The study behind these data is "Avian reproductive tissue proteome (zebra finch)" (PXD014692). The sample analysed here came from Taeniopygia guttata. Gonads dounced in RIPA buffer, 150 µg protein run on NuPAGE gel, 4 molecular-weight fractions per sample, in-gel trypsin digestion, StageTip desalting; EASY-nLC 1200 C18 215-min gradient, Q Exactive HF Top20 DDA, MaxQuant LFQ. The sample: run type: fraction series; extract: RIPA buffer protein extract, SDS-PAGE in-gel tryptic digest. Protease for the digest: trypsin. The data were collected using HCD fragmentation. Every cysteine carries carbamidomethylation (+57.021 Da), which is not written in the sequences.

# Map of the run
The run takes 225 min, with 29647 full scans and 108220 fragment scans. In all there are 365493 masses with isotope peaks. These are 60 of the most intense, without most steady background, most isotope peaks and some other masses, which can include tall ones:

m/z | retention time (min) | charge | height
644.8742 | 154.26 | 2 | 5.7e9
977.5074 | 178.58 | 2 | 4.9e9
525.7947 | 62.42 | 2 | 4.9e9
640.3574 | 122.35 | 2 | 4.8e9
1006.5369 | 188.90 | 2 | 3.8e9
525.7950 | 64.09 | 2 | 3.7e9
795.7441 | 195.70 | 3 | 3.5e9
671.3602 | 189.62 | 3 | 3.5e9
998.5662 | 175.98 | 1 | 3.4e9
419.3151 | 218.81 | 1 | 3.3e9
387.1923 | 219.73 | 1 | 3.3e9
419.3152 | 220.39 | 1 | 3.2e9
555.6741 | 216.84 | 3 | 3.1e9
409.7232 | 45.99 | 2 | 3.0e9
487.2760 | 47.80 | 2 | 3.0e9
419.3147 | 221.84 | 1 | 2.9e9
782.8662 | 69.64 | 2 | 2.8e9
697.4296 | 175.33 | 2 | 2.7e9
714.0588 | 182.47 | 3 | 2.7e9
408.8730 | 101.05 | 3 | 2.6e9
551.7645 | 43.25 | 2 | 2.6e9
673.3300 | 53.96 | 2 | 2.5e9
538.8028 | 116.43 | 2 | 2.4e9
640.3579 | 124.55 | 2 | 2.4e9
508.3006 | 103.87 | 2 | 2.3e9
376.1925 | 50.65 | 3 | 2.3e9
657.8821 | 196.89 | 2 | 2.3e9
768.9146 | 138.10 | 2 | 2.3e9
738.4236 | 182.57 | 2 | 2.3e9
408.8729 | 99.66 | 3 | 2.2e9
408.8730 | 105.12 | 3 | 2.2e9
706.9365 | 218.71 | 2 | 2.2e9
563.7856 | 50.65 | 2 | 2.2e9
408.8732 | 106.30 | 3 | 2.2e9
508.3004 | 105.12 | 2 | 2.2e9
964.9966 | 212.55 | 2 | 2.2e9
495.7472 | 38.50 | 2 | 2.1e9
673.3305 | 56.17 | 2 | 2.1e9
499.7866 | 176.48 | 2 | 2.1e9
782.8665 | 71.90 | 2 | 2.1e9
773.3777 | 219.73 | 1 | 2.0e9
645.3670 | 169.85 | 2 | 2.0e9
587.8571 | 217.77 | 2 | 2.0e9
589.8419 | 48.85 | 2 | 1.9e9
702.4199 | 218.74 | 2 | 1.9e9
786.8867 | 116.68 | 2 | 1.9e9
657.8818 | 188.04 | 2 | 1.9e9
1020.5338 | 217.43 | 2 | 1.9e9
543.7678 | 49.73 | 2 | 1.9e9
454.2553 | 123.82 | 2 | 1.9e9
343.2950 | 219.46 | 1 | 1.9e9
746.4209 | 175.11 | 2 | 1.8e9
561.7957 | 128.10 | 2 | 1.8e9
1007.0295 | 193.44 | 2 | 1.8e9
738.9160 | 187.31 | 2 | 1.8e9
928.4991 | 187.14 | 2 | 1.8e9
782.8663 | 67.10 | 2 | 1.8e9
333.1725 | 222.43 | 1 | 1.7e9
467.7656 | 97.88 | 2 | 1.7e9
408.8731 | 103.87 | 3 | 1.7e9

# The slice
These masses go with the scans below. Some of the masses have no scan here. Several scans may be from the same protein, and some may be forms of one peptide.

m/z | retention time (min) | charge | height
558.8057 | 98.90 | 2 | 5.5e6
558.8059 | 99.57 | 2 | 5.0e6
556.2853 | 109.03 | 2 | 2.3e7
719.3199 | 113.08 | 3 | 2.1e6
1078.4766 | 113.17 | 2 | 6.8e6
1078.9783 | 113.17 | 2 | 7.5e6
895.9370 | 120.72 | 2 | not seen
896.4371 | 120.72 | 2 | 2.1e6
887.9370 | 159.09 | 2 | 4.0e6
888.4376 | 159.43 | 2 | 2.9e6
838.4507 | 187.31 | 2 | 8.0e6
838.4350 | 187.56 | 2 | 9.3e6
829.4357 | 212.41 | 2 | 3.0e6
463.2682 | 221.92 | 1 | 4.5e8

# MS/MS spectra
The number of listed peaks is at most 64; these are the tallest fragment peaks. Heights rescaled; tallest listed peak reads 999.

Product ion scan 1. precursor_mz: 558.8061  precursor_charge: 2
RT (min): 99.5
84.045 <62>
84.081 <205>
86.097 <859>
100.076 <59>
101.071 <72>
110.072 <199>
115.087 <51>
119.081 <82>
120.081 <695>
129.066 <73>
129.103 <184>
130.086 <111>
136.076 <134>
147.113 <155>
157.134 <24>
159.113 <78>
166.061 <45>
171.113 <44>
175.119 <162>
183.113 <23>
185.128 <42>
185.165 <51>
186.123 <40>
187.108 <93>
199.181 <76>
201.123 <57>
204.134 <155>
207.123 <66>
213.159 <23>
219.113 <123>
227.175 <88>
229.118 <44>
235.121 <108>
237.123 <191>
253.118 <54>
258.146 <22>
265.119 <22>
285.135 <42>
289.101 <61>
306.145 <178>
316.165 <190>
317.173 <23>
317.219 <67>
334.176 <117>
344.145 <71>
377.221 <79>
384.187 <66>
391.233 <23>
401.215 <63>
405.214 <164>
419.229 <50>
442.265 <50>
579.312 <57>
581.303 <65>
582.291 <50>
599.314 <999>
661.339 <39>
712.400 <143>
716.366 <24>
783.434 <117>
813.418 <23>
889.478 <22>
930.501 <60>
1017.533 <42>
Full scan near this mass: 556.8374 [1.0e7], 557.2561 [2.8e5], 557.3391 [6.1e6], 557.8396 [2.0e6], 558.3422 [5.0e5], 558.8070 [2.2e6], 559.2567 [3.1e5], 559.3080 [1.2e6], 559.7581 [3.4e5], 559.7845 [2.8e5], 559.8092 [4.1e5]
Peptide call: VSFAIPTPER (secure)
From: Extracellular fatty acid-binding protein-like (LOC100232025, A0A674GSG3)
Labelled peaks: 175.12: y_1 | 401.22: y_3 | 599.31: y_5 | 712.40: y_6 | 783.43: y_7 | 930.50: y_8 | 1017.53: y_9 | 187.11: b_2 | 334.18: b_3 | 405.21: b_4 | 384.19: y_3-NH3 | 581.30: y_5-H2O | 582.29: y_5-NH3 | 316.17: b_3-H2O | 159.11: a_2 | 377.22: a_4 | 157.13: int AI-CO | 185.13: int AI | 219.11: int FA | 306.15: int SFA | 419.23: int SFAI | 84.05: E-H2O immonium | 86.10: L/I immonium | 120.08: F immonium

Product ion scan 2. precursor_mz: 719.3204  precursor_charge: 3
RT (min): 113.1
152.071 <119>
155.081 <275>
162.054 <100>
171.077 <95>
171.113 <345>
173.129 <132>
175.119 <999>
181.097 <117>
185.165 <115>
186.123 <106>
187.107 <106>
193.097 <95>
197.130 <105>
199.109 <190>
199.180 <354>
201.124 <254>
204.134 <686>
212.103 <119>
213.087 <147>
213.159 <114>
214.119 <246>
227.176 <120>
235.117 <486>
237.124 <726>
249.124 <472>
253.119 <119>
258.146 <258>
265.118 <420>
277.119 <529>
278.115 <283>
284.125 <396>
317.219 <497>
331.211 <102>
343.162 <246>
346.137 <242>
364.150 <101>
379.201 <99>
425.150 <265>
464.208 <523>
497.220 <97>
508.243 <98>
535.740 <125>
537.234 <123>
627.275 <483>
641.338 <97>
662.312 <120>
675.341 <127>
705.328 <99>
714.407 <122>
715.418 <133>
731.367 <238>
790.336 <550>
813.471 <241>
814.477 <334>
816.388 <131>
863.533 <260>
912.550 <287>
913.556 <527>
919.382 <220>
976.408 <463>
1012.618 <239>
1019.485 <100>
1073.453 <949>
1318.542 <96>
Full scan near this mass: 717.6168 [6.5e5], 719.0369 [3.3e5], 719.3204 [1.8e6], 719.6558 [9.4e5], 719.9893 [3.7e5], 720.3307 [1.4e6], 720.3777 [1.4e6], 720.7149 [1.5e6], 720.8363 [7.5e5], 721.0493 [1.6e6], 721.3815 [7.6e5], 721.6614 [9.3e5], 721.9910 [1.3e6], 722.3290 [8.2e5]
Peptide call: FESIYTPTGSPGEYYSSDR (secure)
From: Extracellular fatty acid-binding protein-like (LOC100232025, A0A674GSG3)
Labelled peaks: 175.12: y_1 | 464.21: y_4 | 627.28: y_5 | 790.34: y_6 | 919.38: y_7 | 976.41: y_8 | 1073.45: y_9 | 537.23: y_9++ | 1318.54: y_12 | 277.12: b_2 | 364.15: b_3 | 346.14: b_3-H2O | 249.12: a_2 | 284.13: int PGE | 343.16: int PTGS

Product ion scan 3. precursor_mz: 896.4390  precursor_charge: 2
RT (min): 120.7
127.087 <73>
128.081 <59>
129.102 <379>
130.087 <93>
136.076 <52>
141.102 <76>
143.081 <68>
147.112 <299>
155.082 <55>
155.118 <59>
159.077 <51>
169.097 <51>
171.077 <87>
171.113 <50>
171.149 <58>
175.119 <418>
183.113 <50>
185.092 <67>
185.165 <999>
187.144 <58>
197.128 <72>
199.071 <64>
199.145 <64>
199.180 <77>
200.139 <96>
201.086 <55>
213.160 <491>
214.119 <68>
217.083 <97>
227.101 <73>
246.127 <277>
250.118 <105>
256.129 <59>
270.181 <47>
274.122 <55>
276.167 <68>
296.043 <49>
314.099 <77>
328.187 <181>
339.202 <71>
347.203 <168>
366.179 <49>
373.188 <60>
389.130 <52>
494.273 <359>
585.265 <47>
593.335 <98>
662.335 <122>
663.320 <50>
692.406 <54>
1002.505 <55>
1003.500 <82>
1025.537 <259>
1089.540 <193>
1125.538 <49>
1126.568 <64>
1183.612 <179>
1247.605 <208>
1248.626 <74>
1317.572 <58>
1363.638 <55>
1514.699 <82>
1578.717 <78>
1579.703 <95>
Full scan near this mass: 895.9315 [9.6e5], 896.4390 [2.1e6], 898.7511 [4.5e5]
Peptide call: LVDTDGTSYM(+15.99)VVFATR as its M+1 isotope (secure)
From: Extracellular fatty acid-binding protein-like (LOC100232025, A0A674GSG3)
Labelled peaks: 175.12: y_1 | 276.17: y_2 | 347.20: y_3 | 494.27: y_4 | 593.34: y_5 | 692.41: y_6 | 1002.51: y_8 | 1089.54: y_9 | 1247.61: y_11 | 1578.72: y_14 | 213.16: b_2 | 328.19: b_3 | 1025.54: y_9-CH4SO | 1183.61: y_11-CH4SO | 185.17: a_2 | 159.08: int GT | 171.15: int VV-CO | 199.07: int DT-H2O | 199.15: int VV | 217.08: int DT | 389.13: int DTDG | 136.08: Y immonium | 1003.50: y_8 isotope

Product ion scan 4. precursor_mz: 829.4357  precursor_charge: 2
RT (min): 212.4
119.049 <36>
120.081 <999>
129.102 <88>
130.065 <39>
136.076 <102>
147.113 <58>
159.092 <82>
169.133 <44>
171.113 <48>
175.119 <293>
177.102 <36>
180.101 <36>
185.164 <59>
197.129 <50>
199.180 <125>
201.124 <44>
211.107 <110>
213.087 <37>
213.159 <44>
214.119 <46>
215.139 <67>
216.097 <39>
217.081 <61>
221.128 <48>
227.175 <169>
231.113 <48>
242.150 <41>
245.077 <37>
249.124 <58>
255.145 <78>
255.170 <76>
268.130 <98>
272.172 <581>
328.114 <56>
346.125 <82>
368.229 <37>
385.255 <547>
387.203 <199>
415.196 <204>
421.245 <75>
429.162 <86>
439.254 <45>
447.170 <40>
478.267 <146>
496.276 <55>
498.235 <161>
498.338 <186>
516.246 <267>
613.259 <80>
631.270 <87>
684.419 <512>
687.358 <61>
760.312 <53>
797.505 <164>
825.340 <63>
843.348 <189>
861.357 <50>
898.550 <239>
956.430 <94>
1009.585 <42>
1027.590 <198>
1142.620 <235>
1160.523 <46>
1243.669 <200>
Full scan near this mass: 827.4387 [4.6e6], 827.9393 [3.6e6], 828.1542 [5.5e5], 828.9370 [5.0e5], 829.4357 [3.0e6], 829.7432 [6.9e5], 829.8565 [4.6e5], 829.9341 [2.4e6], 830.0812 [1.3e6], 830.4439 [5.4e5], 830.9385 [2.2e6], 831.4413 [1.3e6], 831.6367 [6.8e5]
Peptide call: LN(-17.03)GFTDETIWILPR (favoured)
From: Extracellular fatty acid-binding protein-like (LOC100232025, A0A674GSG3), if the peptide is right
Labelled peaks: 175.12: y_1 | 272.17: y_2 | 385.26: y_3 | 498.34: y_4 | 684.42: y_5 | 797.51: y_6 | 898.55: y_7 | 1027.59: y_8 | 1142.62: y_9 | 1243.67: y_10 | 211.11: b_2 | 268.13: b_3 | 415.20: b_4 | 516.25: b_5 | 631.27: b_6 | 760.31: b_7 | 861.36: b_8 | 1160.52: b_10 | 255.15: y_2-NH3 | 368.23: y_3-NH3 | 1009.59: y_8-H2O | 687.36: y_11-NH3++ | 498.24: b_5-H2O | 613.26: b_6-H2O | 843.35: b_8-H2O | 956.43: b_9-H2O | 387.20: a_4 | 197.13: int TI-H2O | 199.18: int IL-CO | 215.14: int TI | 217.08: int TD | 221.13: int FT-CO | 227.18: int IL | 231.11: int FT-H2O | 245.08: int DE | 249.12: int FT | 328.11: int TDE-H2O | 346.13: int TDE | 447.17: int TDET | 120.08: F immonium | 159.09: W immonium

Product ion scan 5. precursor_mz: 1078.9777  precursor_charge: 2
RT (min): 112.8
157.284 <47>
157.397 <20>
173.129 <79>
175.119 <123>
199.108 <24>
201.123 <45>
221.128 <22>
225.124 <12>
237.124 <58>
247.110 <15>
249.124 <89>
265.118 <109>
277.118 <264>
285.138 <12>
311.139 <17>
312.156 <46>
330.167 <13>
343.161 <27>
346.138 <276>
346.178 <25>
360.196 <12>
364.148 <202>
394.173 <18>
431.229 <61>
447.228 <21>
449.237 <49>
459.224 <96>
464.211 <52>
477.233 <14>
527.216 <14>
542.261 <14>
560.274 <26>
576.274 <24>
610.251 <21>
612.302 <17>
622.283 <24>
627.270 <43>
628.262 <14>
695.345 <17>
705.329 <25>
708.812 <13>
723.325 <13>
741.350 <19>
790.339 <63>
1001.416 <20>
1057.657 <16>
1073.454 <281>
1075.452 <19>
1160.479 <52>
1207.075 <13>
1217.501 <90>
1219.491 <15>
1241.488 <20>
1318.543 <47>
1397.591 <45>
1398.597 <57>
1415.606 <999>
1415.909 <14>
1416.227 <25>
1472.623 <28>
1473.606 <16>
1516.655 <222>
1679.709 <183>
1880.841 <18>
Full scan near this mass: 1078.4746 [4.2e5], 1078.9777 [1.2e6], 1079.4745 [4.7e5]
Peptide call: FESIYTPTGSPGEYYSSDR as its M+1 isotope (secure)
From: Extracellular fatty acid-binding protein-like (LOC100232025, A0A674GSG3)
Labelled peaks: 175.12: y_1 | 464.21: y_4 | 627.27: y_5 | 790.34: y_6 | 1073.45: y_9 | 1160.48: y_10 | 1217.50: y_11 | 1318.54: y_12 | 1415.61: y_13 | 1516.66: y_14 | 1679.71: y_15 | 277.12: b_2 | 364.15: b_3 | 477.23: b_4 | 741.35: b_6 | 610.25: y_5-NH3 | 1397.59: y_13-H2O | 1398.60: y_13-NH3 | 346.14: b_3-H2O | 459.22: b_4-H2O | 622.28: b_5-H2O | 723.33: b_6-H2O | 249.12: a_2 | 449.24: a_4 | 173.13: int SI-CO | 199.11: int TP | 201.12: int SI | 237.12: int YT-CO | 247.11: int YT-H2O | 265.12: int YT | 312.16: int ESI-H2O | 330.17: int ESI | 343.16: int PTGS

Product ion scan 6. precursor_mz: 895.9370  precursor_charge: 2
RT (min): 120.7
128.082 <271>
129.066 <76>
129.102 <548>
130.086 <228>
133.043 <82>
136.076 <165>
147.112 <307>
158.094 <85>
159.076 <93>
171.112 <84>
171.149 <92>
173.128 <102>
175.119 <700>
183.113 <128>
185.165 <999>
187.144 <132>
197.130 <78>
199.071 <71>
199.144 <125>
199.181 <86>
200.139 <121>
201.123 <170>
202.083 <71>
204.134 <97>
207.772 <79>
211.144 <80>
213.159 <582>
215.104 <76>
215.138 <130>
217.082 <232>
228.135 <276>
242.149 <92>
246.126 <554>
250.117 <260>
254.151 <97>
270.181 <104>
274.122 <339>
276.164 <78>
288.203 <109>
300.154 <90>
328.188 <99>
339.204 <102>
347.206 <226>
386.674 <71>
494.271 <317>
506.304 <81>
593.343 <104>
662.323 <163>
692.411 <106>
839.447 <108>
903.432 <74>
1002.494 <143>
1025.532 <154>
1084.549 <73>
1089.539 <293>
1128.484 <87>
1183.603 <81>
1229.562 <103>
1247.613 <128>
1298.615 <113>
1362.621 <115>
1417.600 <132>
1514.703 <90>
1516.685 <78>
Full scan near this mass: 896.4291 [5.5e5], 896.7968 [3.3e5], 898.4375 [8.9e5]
Peptide call: LVDTDGTSYM(+15.99)VVFATR (secure)
From: Extracellular fatty acid-binding protein-like (LOC100232025, A0A674GSG3)
Labelled peaks: 175.12: y_1 | 276.16: y_2 | 347.21: y_3 | 494.27: y_4 | 593.34: y_5 | 692.41: y_6 | 839.45: y_7 | 1002.49: y_8 | 1089.54: y_9 | 1247.61: y_11 | 1362.62: y_12 | 213.16: b_2 | 328.19: b_3 | 158.09: y_1-NH3 | 185.17: a_2 | 136.08: Y immonium

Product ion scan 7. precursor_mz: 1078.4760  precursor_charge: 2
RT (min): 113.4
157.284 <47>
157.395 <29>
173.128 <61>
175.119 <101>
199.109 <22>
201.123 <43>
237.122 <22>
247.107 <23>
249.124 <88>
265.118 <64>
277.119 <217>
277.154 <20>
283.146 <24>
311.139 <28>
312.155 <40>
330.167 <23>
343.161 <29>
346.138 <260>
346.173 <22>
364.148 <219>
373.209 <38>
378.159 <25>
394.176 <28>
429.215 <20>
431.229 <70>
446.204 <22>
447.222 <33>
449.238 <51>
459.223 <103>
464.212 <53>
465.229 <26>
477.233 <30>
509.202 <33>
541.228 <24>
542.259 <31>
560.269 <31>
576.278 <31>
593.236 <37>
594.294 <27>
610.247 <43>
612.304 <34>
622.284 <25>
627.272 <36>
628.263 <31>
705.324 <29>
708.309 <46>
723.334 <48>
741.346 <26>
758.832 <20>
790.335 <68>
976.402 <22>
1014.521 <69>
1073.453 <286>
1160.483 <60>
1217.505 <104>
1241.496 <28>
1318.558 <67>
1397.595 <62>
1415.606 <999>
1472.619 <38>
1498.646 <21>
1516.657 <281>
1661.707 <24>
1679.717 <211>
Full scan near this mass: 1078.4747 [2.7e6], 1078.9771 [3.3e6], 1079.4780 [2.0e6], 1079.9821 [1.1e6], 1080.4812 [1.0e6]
The same neutral mass as scan 2, in a different charge state and at about the same time. Shared peaks include that scan's b_3, y_1, y_4, y_5, y_6, y_8, y_9 and y_12.
Peptide call: FESIYTPTGSPGEYYSSDR (secure)
From: Extracellular fatty acid-binding protein-like (LOC100232025, A0A674GSG3)
Labelled peaks: 175.12: y_1 | 464.21: y_4 | 627.27: y_5 | 790.34: y_6 | 976.40: y_8 | 1073.45: y_9 | 1160.48: y_10 | 1217.51: y_11 | 1318.56: y_12 | 1415.61: y_13 | 708.31: y_13++ | 1516.66: y_14 | 758.83: y_14++ | 1679.72: y_15 | 277.12: b_2 | 364.15: b_3 | 477.23: b_4 | 741.35: b_6 | 446.20: y_4-H2O | 610.25: y_5-NH3 | 1397.60: y_13-H2O | 1498.65: y_14-H2O | 1661.71: y_15-H2O | 346.14: b_3-H2O | 459.22: b_4-H2O | 622.28: b_5-H2O | 723.33: b_6-H2O | 249.12: a_2 | 449.24: a_4 | 173.13: int SI-CO | 199.11: int TP | 201.12: int SI | 237.12: int YT-CO | 247.11: int YT-H2O | 265.12: int YT | 277.15: int IY | 312.16: int ESI-H2O | 330.17: int ESI | 343.16: int PTGS

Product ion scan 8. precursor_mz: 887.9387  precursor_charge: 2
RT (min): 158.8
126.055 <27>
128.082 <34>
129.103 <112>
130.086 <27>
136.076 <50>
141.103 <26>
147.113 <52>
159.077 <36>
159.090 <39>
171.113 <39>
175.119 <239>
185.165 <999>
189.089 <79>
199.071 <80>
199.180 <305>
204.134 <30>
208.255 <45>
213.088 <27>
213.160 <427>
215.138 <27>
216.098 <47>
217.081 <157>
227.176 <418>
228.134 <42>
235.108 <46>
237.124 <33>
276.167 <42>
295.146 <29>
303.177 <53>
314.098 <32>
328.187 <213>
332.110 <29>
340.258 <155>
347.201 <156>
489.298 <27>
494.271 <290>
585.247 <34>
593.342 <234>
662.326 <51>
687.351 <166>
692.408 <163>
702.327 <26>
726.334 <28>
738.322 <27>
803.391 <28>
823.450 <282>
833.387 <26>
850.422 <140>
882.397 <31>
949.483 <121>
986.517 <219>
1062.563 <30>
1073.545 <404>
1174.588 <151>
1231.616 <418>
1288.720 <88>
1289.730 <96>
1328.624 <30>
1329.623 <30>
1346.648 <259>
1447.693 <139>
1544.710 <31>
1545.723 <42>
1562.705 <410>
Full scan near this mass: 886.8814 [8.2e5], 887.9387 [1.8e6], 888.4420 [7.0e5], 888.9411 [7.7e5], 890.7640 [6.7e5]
Relative to scan 6, this peptide measures about 16.00 Da lighter. Shared peaks include scan 6's b_2, b_3, y_1, y_2, y_3, y_4, y_5 and y_6. Moved by the same mass: that scan's y_7 to 823.45, y_8 to 986.52, y_9 to 1073.55, y_11 to 1231.62, y_12 to 1346.65.
Peptide call: LVDTDGTSYMVVFATR (secure)
From: Extracellular fatty acid-binding protein-like (LOC100232025, A0A674GSG3)
Labelled peaks: 175.12: y_1 | 276.17: y_2 | 347.20: y_3 | 494.27: y_4 | 593.34: y_5 | 692.41: y_6 | 823.45: y_7 | 986.52: y_8 | 1073.55: y_9 | 1174.59: y_10 | 1231.62: y_11 | 1346.65: y_12 | 1447.69: y_13 | 1562.71: y_14 | 213.16: b_2 | 328.19: b_3 | 702.33: b_7 | 1328.62: y_12-H2O | 1329.62: y_12-NH3 | 1544.71: y_14-H2O | 185.17: a_2 | 159.08: int GT | 189.09: int TS | 199.07: int DT-H2O | 217.08: int DT | 314.10: int DTD-H2O | 332.11: int DTD | 136.08: Y immonium | 1545.72: y_14-H2O isotope

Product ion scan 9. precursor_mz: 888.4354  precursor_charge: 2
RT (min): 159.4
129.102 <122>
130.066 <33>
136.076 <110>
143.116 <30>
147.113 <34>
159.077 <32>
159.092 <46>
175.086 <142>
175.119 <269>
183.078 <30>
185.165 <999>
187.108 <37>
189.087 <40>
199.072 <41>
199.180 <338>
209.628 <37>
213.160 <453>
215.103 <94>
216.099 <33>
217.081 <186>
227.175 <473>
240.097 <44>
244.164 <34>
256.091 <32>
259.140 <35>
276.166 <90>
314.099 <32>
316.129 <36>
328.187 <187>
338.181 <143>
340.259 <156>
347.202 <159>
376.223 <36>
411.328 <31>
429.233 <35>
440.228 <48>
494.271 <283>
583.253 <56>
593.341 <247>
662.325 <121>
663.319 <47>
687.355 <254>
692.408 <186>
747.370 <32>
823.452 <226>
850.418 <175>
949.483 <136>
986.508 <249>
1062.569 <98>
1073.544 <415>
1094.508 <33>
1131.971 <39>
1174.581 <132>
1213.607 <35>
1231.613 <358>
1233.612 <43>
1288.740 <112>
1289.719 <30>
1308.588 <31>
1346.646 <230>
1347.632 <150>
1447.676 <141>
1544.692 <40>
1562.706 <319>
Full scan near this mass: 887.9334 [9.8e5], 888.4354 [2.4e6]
Peptide call: LVDTDGTSYMVVFATR as its M+1 isotope (secure)
From: Extracellular fatty acid-binding protein-like (LOC100232025, A0A674GSG3)
Labelled peaks: 175.12: y_1 | 276.17: y_2 | 347.20: y_3 | 494.27: y_4 | 593.34: y_5 | 692.41: y_6 | 823.45: y_7 | 986.51: y_8 | 1073.54: y_9 | 1174.58: y_10 | 1231.61: y_11 | 1346.65: y_12 | 1447.68: y_13 | 1562.71: y_14 | 213.16: b_2 | 328.19: b_3 | 429.23: b_4 | 259.14: y_2-NH3 | 1213.61: y_11-H2O | 1544.69: y_14-H2O | 185.17: a_2 | 159.08: int GT | 187.11: int VD-CO | 189.09: int TS | 199.07: int DT-H2O | 215.10: int VD | 217.08: int DT | 136.08: Y immonium

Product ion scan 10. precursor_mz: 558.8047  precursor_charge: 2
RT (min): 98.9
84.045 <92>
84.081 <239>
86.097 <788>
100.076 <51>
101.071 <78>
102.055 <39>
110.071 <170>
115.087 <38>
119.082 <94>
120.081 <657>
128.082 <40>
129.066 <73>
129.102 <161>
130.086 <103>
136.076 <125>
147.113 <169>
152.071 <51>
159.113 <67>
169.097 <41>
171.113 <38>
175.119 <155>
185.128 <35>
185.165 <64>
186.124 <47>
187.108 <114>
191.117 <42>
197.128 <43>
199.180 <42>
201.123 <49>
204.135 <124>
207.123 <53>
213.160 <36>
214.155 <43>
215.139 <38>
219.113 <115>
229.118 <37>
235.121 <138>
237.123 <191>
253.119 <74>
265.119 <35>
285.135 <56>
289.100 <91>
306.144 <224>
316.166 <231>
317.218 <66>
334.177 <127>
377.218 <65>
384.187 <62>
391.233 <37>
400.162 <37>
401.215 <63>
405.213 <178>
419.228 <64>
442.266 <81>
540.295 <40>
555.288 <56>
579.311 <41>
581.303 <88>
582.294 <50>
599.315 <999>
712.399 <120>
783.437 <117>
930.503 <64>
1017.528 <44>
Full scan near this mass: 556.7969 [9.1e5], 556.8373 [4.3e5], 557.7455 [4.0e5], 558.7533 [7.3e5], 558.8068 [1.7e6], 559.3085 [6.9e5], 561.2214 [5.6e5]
Same precursor as scan 1. The peaks in common include scan 1's b_4, y_1, y_3, y_5, y_6, y_7, y_8 and y_9.
Peptide call: VSFAIPTPER (secure)
From: Extracellular fatty acid-binding protein-like (LOC100232025, A0A674GSG3)
Labelled peaks: 175.12: y_1 | 401.22: y_3 | 599.32: y_5 | 712.40: y_6 | 783.44: y_7 | 930.50: y_8 | 1017.53: y_9 | 187.11: b_2 | 334.18: b_3 | 405.21: b_4 | 384.19: y_3-NH3 | 581.30: y_5-H2O | 582.29: y_5-NH3 | 169.10: b_2-H2O | 316.17: b_3-H2O | 159.11: a_2 | 377.22: a_4 | 185.13: int AI | 191.12: int FA-CO | 219.11: int FA | 306.14: int SFA | 419.23: int SFAI | 84.05: E-H2O immonium | 86.10: L/I immonium | 102.06: E immonium | 120.08: F immonium

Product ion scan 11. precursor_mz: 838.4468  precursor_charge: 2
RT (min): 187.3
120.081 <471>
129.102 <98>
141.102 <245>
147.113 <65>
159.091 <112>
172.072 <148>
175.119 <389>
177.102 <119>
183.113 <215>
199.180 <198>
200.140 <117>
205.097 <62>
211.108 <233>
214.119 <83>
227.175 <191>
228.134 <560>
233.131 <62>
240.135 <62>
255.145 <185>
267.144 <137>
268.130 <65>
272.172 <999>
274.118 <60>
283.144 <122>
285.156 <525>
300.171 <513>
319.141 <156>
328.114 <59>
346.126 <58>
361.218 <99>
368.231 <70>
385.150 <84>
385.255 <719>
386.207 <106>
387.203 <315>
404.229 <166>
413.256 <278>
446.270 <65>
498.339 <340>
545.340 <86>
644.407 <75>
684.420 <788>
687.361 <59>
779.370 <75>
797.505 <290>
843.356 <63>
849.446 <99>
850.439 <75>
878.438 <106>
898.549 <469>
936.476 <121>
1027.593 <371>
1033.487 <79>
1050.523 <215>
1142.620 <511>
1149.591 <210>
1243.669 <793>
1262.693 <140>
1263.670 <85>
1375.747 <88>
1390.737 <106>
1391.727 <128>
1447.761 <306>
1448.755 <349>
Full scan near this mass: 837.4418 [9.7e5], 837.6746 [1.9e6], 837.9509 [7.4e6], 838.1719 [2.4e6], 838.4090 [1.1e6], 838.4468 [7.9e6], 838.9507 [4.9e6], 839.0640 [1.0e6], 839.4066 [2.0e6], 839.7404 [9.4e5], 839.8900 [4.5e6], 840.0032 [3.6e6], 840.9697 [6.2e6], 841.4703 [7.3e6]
Peptide call: LNGFTDETIWILPR as its M+1 isotope (secure)
From: Extracellular fatty acid-binding protein-like (LOC100232025, A0A674GSG3)
Labelled peaks: 175.12: y_1 | 272.17: y_2 | 385.26: y_3 | 498.34: y_4 | 684.42: y_5 | 797.51: y_6 | 898.55: y_7 | 1027.59: y_8 | 1142.62: y_9 | 1243.67: y_10 | 1390.74: y_11 | 1447.76: y_12 | 228.13: b_2 | 285.16: b_3 | 255.15: y_2-NH3 | 368.23: y_3-NH3 | 687.36: y_11-NH3++ | 211.11: b_2-NH3 | 267.14: b_3-H2O | 268.13: b_3-NH3 | 200.14: a_2 | 172.07: int NG | 177.10: int GF-CO | 199.18: int IL-CO | 205.10: int GF | 227.18: int IL | 300.17: int IW | 319.14: int NGF | 328.11: int TDE-H2O | 346.13: int TDE | 413.26: int IWI | 120.08: F immonium | 159.09: W immonium | 1448.76: y_12 isotope

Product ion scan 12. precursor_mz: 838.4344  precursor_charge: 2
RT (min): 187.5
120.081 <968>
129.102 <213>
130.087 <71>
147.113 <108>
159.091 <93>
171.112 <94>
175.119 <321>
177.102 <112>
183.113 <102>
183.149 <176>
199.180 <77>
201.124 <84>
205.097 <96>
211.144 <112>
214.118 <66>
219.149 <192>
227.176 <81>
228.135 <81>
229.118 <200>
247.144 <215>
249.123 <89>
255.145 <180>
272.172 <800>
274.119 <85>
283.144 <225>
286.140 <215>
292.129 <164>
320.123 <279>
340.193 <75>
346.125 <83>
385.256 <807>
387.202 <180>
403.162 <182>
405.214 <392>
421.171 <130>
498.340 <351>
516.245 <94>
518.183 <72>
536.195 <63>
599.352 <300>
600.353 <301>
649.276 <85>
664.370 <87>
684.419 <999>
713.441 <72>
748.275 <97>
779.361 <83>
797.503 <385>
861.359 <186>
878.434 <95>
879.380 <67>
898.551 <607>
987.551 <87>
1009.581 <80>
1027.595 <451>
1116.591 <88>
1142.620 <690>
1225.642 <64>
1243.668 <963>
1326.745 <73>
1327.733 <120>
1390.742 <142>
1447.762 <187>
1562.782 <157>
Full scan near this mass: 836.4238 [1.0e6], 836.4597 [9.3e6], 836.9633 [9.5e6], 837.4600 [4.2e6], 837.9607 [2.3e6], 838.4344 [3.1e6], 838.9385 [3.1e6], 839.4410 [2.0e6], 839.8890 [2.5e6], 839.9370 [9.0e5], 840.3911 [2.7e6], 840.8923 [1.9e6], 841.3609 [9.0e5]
Peptide call: LN(+0.98)GFTDETIWILPR (secure)
From: Extracellular fatty acid-binding protein-like (LOC100232025, A0A674GSG3)
Labelled peaks: 175.12: y_1 | 272.17: y_2 | 385.26: y_3 | 498.34: y_4 | 684.42: y_5 | 797.50: y_6 | 898.55: y_7 | 1027.60: y_8 | 1142.62: y_9 | 1243.67: y_10 | 1390.74: y_11 | 1447.76: y_12 | 1562.78: y_13 | 229.12: b_2 | 286.14: b_3 | 879.38: b_8 | 255.15: y_2-NH3 | 1009.58: y_8-H2O | 516.25: b_5-H2O | 861.36: b_8-H2O | 201.12: a_2 | 177.10: int GF-CO | 183.15: int LP-CO | 199.18: int IL-CO | 205.10: int GF | 211.14: int LP | 227.18: int IL | 249.12: int FT | 320.12: int N(+0.98)GF | 346.13: int TDE | 421.17: int N(+0.98)GFT | 120.08: F immonium | 159.09: W immonium

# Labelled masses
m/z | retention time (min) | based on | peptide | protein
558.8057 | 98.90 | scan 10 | VSFAIPTPER | Extracellular fatty acid-binding protein-like (A0A674GSG3)
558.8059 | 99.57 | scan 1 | VSFAIPTPER | Extracellular fatty acid-binding protein-like (A0A674GSG3)
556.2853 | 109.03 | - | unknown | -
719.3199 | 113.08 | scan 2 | FESIYTPTGSPGEYYSSDR | Extracellular fatty acid-binding protein-like (A0A674GSG3)
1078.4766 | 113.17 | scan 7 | FESIYTPTGSPGEYYSSDR | Extracellular fatty acid-binding protein-like (A0A674GSG3)
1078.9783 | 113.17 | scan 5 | FESIYTPTGSPGEYYSSDR as its M+1 isotope | Extracellular fatty acid-binding protein-like (A0A674GSG3)
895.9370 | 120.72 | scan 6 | LVDTDGTSYM(+15.99)VVFATR | Extracellular fatty acid-binding protein-like (A0A674GSG3)
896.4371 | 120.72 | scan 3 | LVDTDGTSYM(+15.99)VVFATR as its M+1 isotope | Extracellular fatty acid-binding protein-like (A0A674GSG3)
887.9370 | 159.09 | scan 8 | LVDTDGTSYMVVFATR | Extracellular fatty acid-binding protein-like (A0A674GSG3)
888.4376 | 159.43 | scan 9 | LVDTDGTSYMVVFATR as its M+1 isotope | Extracellular fatty acid-binding protein-like (A0A674GSG3)
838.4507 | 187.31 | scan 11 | LNGFTDETIWILPR as its M+1 isotope | Extracellular fatty acid-binding protein-like (A0A674GSG3)
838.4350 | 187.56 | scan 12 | LN(+0.98)GFTDETIWILPR | Extracellular fatty acid-binding protein-like (A0A674GSG3)
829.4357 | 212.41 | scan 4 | LN(-17.03)GFTDETIWILPR (uncertain) | Extracellular fatty acid-binding protein-like (A0A674GSG3), if the peptide is right
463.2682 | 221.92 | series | likely an ethoxylated polymer, in a series with steps of C2H4O | -

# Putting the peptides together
- Scans 1, 2, 3, 5, 6, 7, 8, 9, 10, 11 and 12: 4 peptides of Extracellular fatty acid-binding protein-like (LOC100232025, A0A674GSG3). These scans cover residues 73-82, 86-104, 111-126 and 160-173 of its 182 residues. Scan 4 may belong here too.